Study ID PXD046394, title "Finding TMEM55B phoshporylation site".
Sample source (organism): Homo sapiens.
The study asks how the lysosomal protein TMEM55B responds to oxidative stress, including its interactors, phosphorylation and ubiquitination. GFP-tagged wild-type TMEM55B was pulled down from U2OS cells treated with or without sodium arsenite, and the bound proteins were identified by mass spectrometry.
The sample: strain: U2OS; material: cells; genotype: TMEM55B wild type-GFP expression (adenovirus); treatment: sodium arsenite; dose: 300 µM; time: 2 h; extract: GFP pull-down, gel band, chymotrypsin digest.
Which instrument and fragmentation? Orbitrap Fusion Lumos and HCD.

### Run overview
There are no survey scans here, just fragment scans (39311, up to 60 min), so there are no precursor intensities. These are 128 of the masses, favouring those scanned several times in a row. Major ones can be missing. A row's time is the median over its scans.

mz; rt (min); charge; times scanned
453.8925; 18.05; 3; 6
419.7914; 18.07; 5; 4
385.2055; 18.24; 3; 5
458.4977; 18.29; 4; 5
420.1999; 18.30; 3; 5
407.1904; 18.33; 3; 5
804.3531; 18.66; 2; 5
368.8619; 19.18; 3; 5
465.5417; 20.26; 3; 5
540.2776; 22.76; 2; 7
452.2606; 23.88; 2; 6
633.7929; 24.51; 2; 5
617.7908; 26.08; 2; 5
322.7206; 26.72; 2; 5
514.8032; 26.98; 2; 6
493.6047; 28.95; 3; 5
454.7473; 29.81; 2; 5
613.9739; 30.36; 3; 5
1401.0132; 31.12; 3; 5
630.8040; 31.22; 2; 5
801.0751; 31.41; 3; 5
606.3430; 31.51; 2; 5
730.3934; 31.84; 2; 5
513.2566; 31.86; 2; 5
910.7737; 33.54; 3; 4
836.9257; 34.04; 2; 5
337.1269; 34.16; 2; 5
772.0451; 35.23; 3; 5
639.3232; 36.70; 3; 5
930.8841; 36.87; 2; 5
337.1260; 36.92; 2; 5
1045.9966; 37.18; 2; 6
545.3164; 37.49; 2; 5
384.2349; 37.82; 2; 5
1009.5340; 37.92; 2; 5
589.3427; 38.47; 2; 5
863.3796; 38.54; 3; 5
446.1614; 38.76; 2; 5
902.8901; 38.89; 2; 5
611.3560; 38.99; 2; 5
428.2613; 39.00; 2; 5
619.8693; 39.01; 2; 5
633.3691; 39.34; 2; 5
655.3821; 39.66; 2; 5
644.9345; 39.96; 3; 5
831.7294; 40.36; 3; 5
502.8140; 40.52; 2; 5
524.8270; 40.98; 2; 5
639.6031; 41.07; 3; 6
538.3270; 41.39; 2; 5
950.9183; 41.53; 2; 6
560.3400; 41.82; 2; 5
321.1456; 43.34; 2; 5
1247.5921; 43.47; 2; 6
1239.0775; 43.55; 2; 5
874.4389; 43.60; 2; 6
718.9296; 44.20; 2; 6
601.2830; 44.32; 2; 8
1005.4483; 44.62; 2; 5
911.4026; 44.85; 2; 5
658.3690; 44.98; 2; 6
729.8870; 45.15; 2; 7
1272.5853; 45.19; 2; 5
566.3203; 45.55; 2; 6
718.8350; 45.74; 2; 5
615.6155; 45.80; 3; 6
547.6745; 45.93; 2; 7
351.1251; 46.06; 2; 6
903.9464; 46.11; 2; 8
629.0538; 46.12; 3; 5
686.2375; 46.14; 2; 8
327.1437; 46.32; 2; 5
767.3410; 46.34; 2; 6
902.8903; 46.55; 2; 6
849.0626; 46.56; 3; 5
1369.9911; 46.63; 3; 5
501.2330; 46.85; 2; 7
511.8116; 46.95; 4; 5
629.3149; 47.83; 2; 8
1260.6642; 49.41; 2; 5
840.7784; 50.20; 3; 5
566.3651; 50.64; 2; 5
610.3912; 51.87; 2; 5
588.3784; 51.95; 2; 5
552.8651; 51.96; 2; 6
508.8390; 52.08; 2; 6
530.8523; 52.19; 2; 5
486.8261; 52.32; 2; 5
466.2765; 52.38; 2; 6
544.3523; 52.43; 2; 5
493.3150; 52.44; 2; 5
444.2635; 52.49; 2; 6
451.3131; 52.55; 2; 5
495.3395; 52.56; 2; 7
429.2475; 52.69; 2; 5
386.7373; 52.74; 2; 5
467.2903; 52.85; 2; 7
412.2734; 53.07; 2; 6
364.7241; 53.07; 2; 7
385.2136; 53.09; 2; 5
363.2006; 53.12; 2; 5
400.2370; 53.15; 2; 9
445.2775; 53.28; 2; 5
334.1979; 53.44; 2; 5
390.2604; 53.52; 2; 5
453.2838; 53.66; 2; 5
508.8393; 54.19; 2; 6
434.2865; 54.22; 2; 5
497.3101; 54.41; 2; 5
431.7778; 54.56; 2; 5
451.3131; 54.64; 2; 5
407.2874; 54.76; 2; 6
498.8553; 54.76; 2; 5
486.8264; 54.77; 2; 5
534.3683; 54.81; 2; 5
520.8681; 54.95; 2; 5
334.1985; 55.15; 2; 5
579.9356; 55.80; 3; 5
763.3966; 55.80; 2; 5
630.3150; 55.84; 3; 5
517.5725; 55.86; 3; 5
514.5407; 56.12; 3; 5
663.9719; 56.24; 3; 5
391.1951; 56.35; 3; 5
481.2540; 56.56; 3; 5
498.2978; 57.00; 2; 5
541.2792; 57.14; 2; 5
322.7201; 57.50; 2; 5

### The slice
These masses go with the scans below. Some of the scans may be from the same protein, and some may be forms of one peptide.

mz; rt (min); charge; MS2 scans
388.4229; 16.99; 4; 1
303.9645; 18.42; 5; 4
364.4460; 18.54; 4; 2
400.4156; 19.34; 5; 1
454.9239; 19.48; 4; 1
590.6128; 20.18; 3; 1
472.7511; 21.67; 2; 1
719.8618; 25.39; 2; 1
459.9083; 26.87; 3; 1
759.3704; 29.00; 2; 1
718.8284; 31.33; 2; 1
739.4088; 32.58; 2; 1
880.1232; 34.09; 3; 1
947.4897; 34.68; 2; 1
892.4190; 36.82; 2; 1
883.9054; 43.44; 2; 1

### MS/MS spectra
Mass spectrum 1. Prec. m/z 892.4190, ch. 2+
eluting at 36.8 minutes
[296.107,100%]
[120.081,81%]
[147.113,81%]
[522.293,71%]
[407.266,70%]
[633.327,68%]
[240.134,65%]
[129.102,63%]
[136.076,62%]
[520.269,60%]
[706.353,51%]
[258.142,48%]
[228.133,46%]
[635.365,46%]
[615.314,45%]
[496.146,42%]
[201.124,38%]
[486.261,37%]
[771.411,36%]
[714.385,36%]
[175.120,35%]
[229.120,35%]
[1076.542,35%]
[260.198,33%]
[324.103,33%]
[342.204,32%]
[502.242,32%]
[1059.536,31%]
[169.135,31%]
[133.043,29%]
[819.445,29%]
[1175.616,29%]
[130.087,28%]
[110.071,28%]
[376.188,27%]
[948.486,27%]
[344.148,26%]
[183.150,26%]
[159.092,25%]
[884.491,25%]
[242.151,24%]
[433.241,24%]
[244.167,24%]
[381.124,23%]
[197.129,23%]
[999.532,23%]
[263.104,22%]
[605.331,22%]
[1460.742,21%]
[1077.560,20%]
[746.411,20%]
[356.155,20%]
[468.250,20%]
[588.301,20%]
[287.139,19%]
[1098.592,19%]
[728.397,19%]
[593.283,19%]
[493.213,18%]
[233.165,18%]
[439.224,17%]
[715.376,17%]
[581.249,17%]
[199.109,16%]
Peptide: C[Carbamidomethyl]YGDLVQELWSGTQK (prob. 99%)
Interpreted peaks: y1 (147.11), y4 (433.24), y5 (520.27), y6 (706.35), y7 (819.45), y8 (948.49), y9 (1076.54), y10 (1175.62), y10^2 (588.30), y13 (1460.74), b2 (324.10), b3 (381.12), b4 (496.15), y1-H2O (129.10), y1-NH3 (130.09), y2-NH3 (258.14), a1 (133.04), a2 (296.11), immonium Y (136.08), immonium W (159.09)

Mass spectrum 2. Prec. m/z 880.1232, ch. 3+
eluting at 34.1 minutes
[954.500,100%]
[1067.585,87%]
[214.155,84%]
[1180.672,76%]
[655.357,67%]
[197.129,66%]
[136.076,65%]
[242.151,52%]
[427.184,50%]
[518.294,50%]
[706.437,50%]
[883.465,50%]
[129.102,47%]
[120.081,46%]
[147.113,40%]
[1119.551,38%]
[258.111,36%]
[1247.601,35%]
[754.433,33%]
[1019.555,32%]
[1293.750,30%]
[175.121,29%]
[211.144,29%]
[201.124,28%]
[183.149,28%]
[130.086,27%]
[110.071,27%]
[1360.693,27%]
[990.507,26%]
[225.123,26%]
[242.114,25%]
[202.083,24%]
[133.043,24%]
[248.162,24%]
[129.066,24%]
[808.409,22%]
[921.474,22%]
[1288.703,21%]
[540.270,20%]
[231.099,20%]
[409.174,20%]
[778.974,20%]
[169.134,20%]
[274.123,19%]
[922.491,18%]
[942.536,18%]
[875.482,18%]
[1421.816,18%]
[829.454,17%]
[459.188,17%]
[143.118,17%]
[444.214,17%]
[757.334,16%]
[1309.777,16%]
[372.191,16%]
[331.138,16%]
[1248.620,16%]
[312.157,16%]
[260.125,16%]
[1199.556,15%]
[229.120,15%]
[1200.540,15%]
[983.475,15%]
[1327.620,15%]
Peptide: QLSDLC[Carbamidomethyl]GLNSEQILLAEVHGSNIK (prob. 99%)
Interpreted peaks: y1 (147.11), y5 (518.29), y6 (655.36), y7 (754.43), y8 (883.47), y9 (954.50), y10 (1067.59), y11 (1180.67), y12 (1293.75), y13 (1421.82), b2 (242.15), b4 (444.21), y1-H2O (129.10), y1-NH3 (130.09), b2-NH3 (225.12), b3-NH3 (312.16), b4-NH3 (427.18), b5-NH3 (540.27), b9-H2O (983.48), b11-H2O (1199.56), b11-NH3 (1200.54), a2 (214.16), int(LS) (201.12), int(NS) (202.08), int(DL) (229.12), int(EQ) (258.11), int(LC[Carbamidomethyl]) (274.12), int(GLNS) (372.19), int(NSEQ) (459.19), immonium H (110.07), immonium C(cam) (133.04)

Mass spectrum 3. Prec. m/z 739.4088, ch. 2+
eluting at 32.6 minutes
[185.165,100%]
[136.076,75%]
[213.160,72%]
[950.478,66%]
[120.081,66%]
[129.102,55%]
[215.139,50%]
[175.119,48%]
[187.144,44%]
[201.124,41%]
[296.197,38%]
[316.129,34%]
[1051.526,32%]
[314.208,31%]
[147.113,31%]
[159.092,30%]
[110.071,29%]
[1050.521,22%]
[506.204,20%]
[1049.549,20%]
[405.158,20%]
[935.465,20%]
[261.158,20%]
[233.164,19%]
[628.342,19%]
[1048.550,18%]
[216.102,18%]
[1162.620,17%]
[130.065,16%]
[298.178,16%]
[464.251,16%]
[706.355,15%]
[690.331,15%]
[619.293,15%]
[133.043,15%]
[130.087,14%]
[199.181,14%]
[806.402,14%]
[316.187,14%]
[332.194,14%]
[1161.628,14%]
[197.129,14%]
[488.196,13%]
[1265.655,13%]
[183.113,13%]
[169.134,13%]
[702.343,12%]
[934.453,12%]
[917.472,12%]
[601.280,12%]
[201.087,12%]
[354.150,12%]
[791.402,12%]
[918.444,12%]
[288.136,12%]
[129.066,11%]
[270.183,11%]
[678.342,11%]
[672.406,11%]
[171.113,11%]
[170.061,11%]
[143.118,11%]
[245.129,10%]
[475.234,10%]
Peptide: IVTLTPFC[Carbamidomethyl]TIANK (prob. 99%)
Interpreted peaks: y1 (147.11), y2 (261.16), y3 (332.19), y6 (706.36), y8 (950.48), y9 (1051.53), y11 (1265.66), b2 (213.16), b3 (314.21), y1-H2O (129.10), y1-NH3 (130.09), b3-H2O (296.20), a2 (185.17), int(TLT-H2O) (298.18), int(TLT) (316.19), int(PFC[Carbamidomethyl]) (405.16), int(TPFC[Carbamidomethyl]) (506.20), int(PFC[Carbamidomethyl]TI) (619.29), int(PFC[Carbamidomethyl]TIA) (690.33), immonium F (120.08), immonium C(cam) (133.04)

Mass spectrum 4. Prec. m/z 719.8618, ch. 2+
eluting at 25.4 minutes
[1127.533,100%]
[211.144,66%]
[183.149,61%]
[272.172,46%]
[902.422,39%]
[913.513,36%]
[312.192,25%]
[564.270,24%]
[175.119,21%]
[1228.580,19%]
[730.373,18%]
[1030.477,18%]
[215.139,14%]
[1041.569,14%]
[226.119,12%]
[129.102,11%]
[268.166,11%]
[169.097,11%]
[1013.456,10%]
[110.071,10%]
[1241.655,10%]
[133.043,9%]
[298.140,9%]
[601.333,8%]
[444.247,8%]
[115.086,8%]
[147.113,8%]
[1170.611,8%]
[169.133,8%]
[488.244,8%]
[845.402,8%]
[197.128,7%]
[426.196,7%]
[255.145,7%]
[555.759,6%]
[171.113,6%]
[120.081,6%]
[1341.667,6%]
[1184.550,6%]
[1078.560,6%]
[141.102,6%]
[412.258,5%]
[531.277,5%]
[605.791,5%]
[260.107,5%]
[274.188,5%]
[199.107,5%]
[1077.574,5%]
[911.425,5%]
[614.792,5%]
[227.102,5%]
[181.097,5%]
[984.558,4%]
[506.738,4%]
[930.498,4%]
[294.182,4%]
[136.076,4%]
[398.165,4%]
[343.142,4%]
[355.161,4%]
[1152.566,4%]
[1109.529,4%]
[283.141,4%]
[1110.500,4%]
Peptide: PLTPQGDELSEPR (prob. 99%)
Interpreted peaks: y1 (175.12), y2 (272.17), y4 (488.24), y5 (601.33), y6 (730.37), y7 (845.40), y8 (902.42), y9 (1030.48), y10 (1127.53), y10^2 (564.27), y11 (1228.58), y11^2 (614.79), y12 (1341.67), b2 (211.14), b3 (312.19), y2-NH3 (255.15), y9-NH3 (1013.46), y9-H2O^2 (506.74), y10-H2O (1109.53), y10-NH3 (1110.50), y10-NH3^2 (555.76), y11-H2O^2 (605.79), b3-H2O (294.18), a2 (183.15), int(TP-CO) (171.11), int(TP-H2O) (181.10), int(LT-H2O) (197.13), int(TP) (199.11), int(LT) (215.14), int(PQ) (226.12), int(EP) (227.10), int(PQG) (283.14), int(PQGD) (398.17)

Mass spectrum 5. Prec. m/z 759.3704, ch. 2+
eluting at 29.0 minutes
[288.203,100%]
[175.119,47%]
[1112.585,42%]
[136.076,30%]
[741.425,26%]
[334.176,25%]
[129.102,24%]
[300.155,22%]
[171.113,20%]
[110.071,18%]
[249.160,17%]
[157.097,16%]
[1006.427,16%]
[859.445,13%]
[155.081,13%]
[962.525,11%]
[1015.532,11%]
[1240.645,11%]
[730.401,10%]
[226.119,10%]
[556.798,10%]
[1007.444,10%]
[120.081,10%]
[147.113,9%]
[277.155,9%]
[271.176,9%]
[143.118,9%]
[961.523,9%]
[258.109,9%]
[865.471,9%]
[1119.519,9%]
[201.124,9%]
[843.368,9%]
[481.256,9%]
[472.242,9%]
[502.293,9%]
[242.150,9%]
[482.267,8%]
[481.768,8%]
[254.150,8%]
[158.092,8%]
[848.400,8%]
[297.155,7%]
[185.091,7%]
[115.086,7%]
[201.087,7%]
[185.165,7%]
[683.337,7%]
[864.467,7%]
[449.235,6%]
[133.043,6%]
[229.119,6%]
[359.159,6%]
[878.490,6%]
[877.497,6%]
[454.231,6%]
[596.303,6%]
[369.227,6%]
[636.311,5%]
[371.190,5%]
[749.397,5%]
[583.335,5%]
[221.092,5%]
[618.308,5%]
Peptide: VAEVIYC[Carbamidomethyl]SFGGTSK (prob. 99%)
Interpreted peaks: y1 (147.11), y5 (449.24), y6 (596.30), y7 (683.34), y8 (843.37), y9 (1006.43), y10 (1119.52), b2 (171.11), b3 (300.16), y1-H2O (129.10), a2 (143.12), immonium F (120.08), immonium C(cam) (133.04), immonium Y (136.08)
Probable second peptide in the scan: IYGAPGVEFTGLHR [z=2] - y1 (175.12), b2 (277.16), b3 (334.18), y5 (583.34), y6 (730.40), y7 (859.45), y9 (1015.53), y10 (1112.59), y12 (1240.65)

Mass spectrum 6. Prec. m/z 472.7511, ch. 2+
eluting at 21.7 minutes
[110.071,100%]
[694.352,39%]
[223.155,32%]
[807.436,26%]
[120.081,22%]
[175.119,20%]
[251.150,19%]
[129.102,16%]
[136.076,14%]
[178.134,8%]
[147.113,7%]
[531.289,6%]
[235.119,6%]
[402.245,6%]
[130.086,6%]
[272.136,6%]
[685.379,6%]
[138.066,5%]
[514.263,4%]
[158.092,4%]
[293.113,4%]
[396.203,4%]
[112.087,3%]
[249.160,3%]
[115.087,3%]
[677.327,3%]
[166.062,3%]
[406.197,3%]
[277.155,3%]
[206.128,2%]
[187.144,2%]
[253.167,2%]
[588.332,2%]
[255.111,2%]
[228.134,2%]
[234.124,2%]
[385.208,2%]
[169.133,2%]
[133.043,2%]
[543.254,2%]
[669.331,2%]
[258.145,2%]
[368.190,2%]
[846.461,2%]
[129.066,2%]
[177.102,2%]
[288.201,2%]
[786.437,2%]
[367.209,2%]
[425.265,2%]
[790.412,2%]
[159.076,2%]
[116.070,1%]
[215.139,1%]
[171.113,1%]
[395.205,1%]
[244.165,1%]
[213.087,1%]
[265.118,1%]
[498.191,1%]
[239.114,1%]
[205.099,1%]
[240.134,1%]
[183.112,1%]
Peptide: HLYELNR (prob. 98%)
Interpreted peaks: y1 (175.12), y3 (402.25), y4 (531.29), y5 (694.35), y6 (807.44), b2 (251.15), b4 (543.25), y1-NH3 (158.09), y4-NH3 (514.26), y5-NH3 (677.33), y6-NH3 (790.41), b3-H2O (396.20), a2 (223.16), int(LN) (228.13), int(LY-CO) (249.16), int(YE-CO) (265.12), int(LY) (277.16), int(YE) (293.11), int(LYE) (406.20), immonium H (110.07), immonium R-NH3 (112.09), immonium Y (136.08)

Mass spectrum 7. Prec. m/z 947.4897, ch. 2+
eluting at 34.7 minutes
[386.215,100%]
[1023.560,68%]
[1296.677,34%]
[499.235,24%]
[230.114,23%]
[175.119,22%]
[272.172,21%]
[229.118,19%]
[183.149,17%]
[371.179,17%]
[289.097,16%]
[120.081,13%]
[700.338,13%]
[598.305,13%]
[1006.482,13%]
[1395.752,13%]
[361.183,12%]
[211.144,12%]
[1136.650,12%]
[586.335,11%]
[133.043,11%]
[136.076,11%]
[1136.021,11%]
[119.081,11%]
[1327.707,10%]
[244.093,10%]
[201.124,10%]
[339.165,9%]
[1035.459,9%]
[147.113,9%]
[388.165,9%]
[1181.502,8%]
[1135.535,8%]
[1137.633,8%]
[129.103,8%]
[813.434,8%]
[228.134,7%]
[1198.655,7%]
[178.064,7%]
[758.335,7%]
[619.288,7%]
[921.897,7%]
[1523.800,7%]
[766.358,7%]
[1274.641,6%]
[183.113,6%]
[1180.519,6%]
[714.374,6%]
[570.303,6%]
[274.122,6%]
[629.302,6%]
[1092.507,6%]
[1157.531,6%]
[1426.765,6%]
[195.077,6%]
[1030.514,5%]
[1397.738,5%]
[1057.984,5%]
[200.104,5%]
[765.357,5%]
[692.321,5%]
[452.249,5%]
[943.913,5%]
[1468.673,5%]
Peptide: PLC[Carbamidomethyl]QVC[Carbamidomethyl]LPLLAQDPGGR (prob. 99%)
Interpreted peaks: y1 (175.12), y4 (386.22), y6 (629.30), y7 (700.34), y8 (813.43), y10 (1023.56), y11 (1136.65), y12 (1296.68), y13 (1395.75), y14 (1523.80), b2 (211.14), b3 (371.18), b4 (499.24), b5 (598.31), b6 (758.34), a2 (183.15), int(AQ) (200.10), int(QV) (228.13), int(QD) (244.09), int(LC[Carbamidomethyl]) (274.12), int(C[Carbamidomethyl]Q) (289.10), int(C[Carbamidomethyl]QV) (388.17), immonium C(cam) (133.04)

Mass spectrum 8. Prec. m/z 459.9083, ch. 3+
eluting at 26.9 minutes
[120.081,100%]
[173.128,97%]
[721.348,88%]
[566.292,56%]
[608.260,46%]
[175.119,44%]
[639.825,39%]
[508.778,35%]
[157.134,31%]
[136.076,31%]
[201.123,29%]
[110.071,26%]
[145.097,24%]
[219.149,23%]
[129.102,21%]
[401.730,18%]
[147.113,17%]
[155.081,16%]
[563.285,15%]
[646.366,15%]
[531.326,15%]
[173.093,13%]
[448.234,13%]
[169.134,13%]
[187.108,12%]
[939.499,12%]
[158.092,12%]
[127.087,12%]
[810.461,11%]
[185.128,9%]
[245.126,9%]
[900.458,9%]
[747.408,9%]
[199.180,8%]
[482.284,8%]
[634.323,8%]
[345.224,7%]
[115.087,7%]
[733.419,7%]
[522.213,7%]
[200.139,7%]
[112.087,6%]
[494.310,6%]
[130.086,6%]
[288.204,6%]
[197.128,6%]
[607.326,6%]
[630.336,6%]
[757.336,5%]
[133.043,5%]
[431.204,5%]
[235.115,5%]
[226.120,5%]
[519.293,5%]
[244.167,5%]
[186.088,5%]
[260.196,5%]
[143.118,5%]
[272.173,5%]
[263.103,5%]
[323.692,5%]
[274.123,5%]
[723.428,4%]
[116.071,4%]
Peptide: VFDVDRDGVLSR (prob. 99%)
Interpreted peaks: y1 (175.12), y5 (531.33), y7^2 (401.73), y9^2 (508.78), y10^2 (566.29), y11^2 (639.83), y1-NH3 (158.09), y2-NH3 (245.13), y8-NH3 (900.46), a2 (219.15), immonium R-NH3 (112.09), immonium F (120.08)

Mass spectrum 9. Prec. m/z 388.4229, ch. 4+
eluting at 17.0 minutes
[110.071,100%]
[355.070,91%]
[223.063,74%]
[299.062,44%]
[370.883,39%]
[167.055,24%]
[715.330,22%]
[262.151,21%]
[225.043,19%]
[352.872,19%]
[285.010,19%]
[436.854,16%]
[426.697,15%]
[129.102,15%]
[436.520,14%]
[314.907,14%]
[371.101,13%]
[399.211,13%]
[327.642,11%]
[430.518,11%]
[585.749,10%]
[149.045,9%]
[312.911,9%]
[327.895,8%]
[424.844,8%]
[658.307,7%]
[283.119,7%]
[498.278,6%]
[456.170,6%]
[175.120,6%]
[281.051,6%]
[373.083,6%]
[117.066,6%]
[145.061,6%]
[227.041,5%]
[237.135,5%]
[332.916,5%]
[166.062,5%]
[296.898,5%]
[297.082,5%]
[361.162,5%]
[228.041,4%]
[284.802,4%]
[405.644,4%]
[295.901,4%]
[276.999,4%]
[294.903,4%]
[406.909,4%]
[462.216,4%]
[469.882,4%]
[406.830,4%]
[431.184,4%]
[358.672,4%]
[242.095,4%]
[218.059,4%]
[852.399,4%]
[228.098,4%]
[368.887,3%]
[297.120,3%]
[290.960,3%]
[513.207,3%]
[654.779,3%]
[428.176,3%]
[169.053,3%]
Peptide: SGVHSC[Carbamidomethyl]AHGC[Carbamidomethyl]VHSR (prob. 99%)
Interpreted peaks: y1 (175.12), y2 (262.15), y3 (399.21), y4 (498.28), y5 (658.31), y6 (715.33), y7 (852.40), y7^2 (426.70), y7^3 (284.80), y8^2 (462.22), y10^2 (585.75), y11^3 (436.52), y11^4 (327.64), b2 (145.06), b12^3 (430.52), a2 (117.07), int(HSC[Carbamidomethyl]A) (456.17), immonium H (110.07), y11^4 13C (327.90), y11^3 13C (436.85)

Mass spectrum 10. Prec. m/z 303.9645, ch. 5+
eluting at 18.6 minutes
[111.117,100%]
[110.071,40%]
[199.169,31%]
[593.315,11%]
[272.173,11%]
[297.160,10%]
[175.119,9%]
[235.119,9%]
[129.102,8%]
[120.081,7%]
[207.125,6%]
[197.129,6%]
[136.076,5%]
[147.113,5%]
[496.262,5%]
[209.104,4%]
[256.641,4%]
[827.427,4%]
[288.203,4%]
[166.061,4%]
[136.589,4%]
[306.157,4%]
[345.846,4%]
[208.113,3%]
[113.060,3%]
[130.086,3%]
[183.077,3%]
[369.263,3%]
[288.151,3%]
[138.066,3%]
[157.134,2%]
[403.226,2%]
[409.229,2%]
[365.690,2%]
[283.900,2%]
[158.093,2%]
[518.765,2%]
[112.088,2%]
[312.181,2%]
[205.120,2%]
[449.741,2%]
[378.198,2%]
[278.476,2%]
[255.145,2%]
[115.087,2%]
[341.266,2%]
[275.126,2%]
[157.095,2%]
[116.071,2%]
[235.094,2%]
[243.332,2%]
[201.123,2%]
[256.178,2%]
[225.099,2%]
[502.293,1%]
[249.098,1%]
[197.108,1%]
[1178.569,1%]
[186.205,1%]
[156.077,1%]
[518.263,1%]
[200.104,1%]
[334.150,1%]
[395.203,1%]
Peptide: AQLAPHAPHPSHPR (prob. 99%)
Interpreted peaks: y1 (175.12), y2 (272.17), y2^2 (136.59), y3 (409.23), y3^2 (205.12), y4 (496.26), y5 (593.32), y5^2 (297.16), y6^2 (365.69), y7 (827.43), y8^2 (449.74), y9^2 (518.26), y9^3 (345.85), y10^3 (378.20), b2 (200.10), y1-NH3 (158.09), y2-NH3 (255.15), y5-H2O^2 (288.15), b2-NH3 (183.08), int(APH) (306.16), immonium H (110.07), immonium R-NH3 (112.09)

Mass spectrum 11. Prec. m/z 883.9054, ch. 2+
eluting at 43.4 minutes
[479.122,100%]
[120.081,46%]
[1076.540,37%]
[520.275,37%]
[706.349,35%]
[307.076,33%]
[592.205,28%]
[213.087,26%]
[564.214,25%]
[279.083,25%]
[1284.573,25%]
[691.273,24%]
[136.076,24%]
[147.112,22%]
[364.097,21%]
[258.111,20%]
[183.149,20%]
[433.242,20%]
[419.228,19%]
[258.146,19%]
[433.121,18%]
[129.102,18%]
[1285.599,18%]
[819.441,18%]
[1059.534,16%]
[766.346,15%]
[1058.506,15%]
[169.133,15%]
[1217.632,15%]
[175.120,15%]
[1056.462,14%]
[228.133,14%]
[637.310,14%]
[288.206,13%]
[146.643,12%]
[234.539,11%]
Relative to scan 1, this peptide measures about 17.03 Da lighter. The peaks in common include scan 1's y1, y4, y5, y6, y7 and y9. Shifted by that mass: scan 1's b2 to 307.08, b3 to 364.10, b4 to 479.12.
Peptide: C[Pyro-carbamidomethyl]YGDLVQELWSGTQK (prob. 75%)
Interpreted peaks: y1 (147.11), y4 (433.24), y5 (520.28), y6 (706.35), y7 (819.44), y9 (1076.54), b2 (307.08), b3 (364.10), b4 (479.12), b5 (592.21), b6 (691.27), y1-H2O (129.10), y2-NH3 (258.15), y9-H2O (1058.51), a2 (279.08), a5 (564.21), int(VQ) (228.13), int(QE) (258.11), immonium Y (136.08)

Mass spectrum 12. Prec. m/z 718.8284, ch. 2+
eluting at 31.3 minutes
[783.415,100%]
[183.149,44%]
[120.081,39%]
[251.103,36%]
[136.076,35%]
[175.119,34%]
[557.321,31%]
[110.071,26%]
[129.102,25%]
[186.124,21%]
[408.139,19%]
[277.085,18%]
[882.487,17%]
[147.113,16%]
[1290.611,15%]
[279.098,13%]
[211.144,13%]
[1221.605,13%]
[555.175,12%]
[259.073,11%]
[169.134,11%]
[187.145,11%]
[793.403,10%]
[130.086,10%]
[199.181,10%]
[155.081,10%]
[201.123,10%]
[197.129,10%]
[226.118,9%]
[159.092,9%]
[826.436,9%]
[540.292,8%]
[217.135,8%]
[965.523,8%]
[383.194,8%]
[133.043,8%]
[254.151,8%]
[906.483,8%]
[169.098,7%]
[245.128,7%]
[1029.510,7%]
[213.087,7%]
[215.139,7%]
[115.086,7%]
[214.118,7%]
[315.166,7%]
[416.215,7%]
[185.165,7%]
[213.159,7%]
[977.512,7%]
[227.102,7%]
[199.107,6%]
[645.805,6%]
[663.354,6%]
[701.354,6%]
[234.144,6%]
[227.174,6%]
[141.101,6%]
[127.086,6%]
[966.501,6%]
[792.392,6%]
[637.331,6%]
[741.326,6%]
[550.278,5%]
Peptide: DYEM[Oxidation]VPEPVWR (prob. 99%)
Interpreted peaks: y1 (175.12), y4 (557.32), y6 (783.42), y7 (882.49), y8 (1029.51), b2 (279.10), b3 (408.14), b4 (555.18), y4-NH3 (540.29), y8-CH4SO (965.52), a2 (251.10), immonium Y (136.08), immonium W (159.09)

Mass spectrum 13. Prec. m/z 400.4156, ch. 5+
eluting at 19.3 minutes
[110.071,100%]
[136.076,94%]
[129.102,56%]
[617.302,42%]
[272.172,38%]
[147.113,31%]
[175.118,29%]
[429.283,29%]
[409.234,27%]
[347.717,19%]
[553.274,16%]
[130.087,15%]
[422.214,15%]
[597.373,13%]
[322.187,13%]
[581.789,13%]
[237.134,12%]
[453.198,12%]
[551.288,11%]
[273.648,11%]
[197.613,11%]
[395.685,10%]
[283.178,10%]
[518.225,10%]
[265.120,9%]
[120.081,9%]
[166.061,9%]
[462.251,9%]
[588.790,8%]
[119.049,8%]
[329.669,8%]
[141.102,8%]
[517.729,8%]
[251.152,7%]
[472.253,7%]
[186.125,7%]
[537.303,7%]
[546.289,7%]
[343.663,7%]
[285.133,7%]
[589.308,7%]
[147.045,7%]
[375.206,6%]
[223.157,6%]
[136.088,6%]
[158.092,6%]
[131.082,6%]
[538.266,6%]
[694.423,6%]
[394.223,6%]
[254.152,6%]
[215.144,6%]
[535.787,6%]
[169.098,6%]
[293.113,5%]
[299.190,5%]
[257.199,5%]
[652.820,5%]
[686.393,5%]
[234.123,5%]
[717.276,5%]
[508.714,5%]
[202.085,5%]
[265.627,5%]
Peptide: ASLEAHRDAPGAGAPPAPGKK (prob. 90%)
Interpreted peaks: y1 (147.11), y4 (429.28), y4^2 (215.14), y6 (597.37), y6^2 (299.19), y7 (694.42), y7^2 (347.72), b11^2 (553.27), b12^2 (588.79), b13^2 (617.30), b14^2 (652.82), y1-H2O (129.10), y1-NH3 (130.09), y2-H2O (257.20), b3-H2O (254.15), a2 (131.08), int(PGK) (283.18), immonium H (110.07)

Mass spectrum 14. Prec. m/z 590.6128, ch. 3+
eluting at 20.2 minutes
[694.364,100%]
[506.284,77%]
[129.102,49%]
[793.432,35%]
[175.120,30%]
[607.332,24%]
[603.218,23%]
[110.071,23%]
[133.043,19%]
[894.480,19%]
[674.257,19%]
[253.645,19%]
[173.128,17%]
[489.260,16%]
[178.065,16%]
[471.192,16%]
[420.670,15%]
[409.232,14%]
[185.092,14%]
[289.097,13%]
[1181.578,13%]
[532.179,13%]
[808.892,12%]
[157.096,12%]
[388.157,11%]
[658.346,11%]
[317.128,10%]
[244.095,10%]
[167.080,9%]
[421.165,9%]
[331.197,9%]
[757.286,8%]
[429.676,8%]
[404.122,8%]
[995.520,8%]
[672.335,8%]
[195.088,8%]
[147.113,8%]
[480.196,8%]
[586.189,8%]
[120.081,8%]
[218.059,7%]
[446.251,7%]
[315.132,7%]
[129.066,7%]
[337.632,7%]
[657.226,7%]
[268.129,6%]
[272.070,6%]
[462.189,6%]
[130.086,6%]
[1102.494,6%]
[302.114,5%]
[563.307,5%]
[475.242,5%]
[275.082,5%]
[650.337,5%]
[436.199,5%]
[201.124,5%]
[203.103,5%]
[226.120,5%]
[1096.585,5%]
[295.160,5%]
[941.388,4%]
Peptide: C[Carbamidomethyl]QDQAATTTVSTPPHR (prob. 99%)
Interpreted peaks: y1 (175.12), y3 (409.23), y4 (506.28), y4^2 (253.65), y5 (607.33), y6 (694.36), y7 (793.43), y8 (894.48), y9 (995.52), y10 (1096.59), b2 (289.10), b3 (404.12), b4 (532.18), b5 (603.22), b6 (674.26), y4-NH3 (489.26), b2-NH3 (272.07), b5-NH3 (586.19), b6-NH3 (657.23), a1 (133.04), int(TV-CO) (173.13), int(TT-H2O) (185.09), int(TV) (201.12), int(TT) (203.10), int(DQA) (315.13), immonium H (110.07)

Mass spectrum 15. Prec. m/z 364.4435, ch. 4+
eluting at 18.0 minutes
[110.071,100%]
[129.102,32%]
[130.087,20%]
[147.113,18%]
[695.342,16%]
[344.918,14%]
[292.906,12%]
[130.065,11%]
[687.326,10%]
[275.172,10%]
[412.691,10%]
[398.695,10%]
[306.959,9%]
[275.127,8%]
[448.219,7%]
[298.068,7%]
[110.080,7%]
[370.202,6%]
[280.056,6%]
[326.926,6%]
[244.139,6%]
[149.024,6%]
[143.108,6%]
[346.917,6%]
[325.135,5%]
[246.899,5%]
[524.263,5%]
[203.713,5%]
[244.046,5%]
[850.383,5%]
Peptide: TREHYHATALGAK (prob. 99%)
Interpreted peaks: y1 (147.11), y3 (275.17), b4 (524.26), b5 (687.33), b6^2 (412.69), b7^2 (448.22), y1-H2O (129.10), y1-NH3 (130.09), immonium H (110.07)

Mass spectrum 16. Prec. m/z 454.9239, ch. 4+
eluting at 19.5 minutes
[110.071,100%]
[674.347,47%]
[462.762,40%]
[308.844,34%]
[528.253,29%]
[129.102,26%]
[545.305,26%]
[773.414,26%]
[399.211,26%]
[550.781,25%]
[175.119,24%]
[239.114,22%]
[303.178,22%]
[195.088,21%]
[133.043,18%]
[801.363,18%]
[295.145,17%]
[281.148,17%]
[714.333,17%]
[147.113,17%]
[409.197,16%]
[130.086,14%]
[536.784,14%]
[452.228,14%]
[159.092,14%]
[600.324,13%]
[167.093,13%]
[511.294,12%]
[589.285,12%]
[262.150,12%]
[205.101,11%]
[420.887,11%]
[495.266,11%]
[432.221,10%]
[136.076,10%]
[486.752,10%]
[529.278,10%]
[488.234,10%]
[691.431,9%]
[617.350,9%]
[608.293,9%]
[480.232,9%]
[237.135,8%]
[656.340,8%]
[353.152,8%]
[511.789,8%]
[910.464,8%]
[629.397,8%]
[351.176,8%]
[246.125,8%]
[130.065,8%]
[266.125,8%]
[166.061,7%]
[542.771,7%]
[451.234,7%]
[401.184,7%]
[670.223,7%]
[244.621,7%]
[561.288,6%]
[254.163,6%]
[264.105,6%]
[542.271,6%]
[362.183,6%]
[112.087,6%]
Peptide: AGHC[Carbamidomethyl]EDEGC[Carbamidomethyl]SWEHSR (prob. 99%)
Interpreted peaks: y1 (175.12), y2 (262.15), y3 (399.21), y4 (528.25), y5 (714.33), y6 (801.36), y6^2 (401.18), b3 (266.13), b6 (670.22), immonium H (110.07), immonium R-NH3 (112.09), immonium C(cam) (133.04), immonium W (159.09)
Probable second peptide in the scan: RHDAQQLQQLK [z=3] - y1 (147.11), b3 (409.20), b4 (480.23), b5 (608.29), y5 (629.40)

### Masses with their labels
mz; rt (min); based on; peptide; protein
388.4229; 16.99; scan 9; SGVHSC[Carbamidomethyl]AHGC[Carbamidomethyl]VHSR; RNFT1
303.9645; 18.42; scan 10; AQLAPHAPHPSHPR; STIM2
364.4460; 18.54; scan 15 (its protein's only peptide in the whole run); TREHYHATALGAK; CTDP1 (rests on one peptide)
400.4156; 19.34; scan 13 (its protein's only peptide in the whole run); ASLEAHRDAPGAGAPPAPGKK; PPP6R2 (rests on one peptide)
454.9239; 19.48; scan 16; AGHC[Carbamidomethyl]EDEGC[Carbamidomethyl]SWEHSR; GPR137
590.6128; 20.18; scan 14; C[Carbamidomethyl]QDQAATTTVSTPPHR; GPR137
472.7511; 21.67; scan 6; HLYELNR; USP32 (or a close relative)
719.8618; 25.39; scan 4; PLTPQGDELSEPR; USP32
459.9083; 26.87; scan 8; VFDVDRDGVLSR; USP32
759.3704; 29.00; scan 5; VAEVIYC[Carbamidomethyl]SFGGTSK; USP32
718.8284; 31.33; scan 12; DYEM[Oxidation]VPEPVWR; USP32
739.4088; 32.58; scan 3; IVTLTPFC[Carbamidomethyl]TIANK; VPS13C
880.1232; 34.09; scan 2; QLSDLC[Carbamidomethyl]GLNSEQILLAEVHGSNIK; USP32
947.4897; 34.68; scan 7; PLC[Carbamidomethyl]QVC[Carbamidomethyl]LPLLAQDPGGR; GPR137
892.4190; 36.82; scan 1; C[Carbamidomethyl]YGDLVQELWSGTQK; USP32 (or a close relative)
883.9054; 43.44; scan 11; C[Pyro-carbamidomethyl]YGDLVQELWSGTQK (uncertain); USP32 (or a close relative), if the peptide is right

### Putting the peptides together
- Scans 1, 2, 4, 5, 6, 8 and 12: 7 peptides of Ubiquitin carboxyl-terminal hydrolase 32 (USP32, Q8NFA0). These scans cover residues 60-73, 275-286, 558-568, 767-773, 786-800, 952-975 and 1324-1336 of its 1604 residues. 2 of the peptides could also come from a close relative. Scan 11 may belong here too.
- Scans 7, 14 and 16: 3 peptides of Integral membrane protein GPR137 (GPR137, Q96N19). These scans cover residues 325-339, 345-360 and 380-396 of its 417 residues.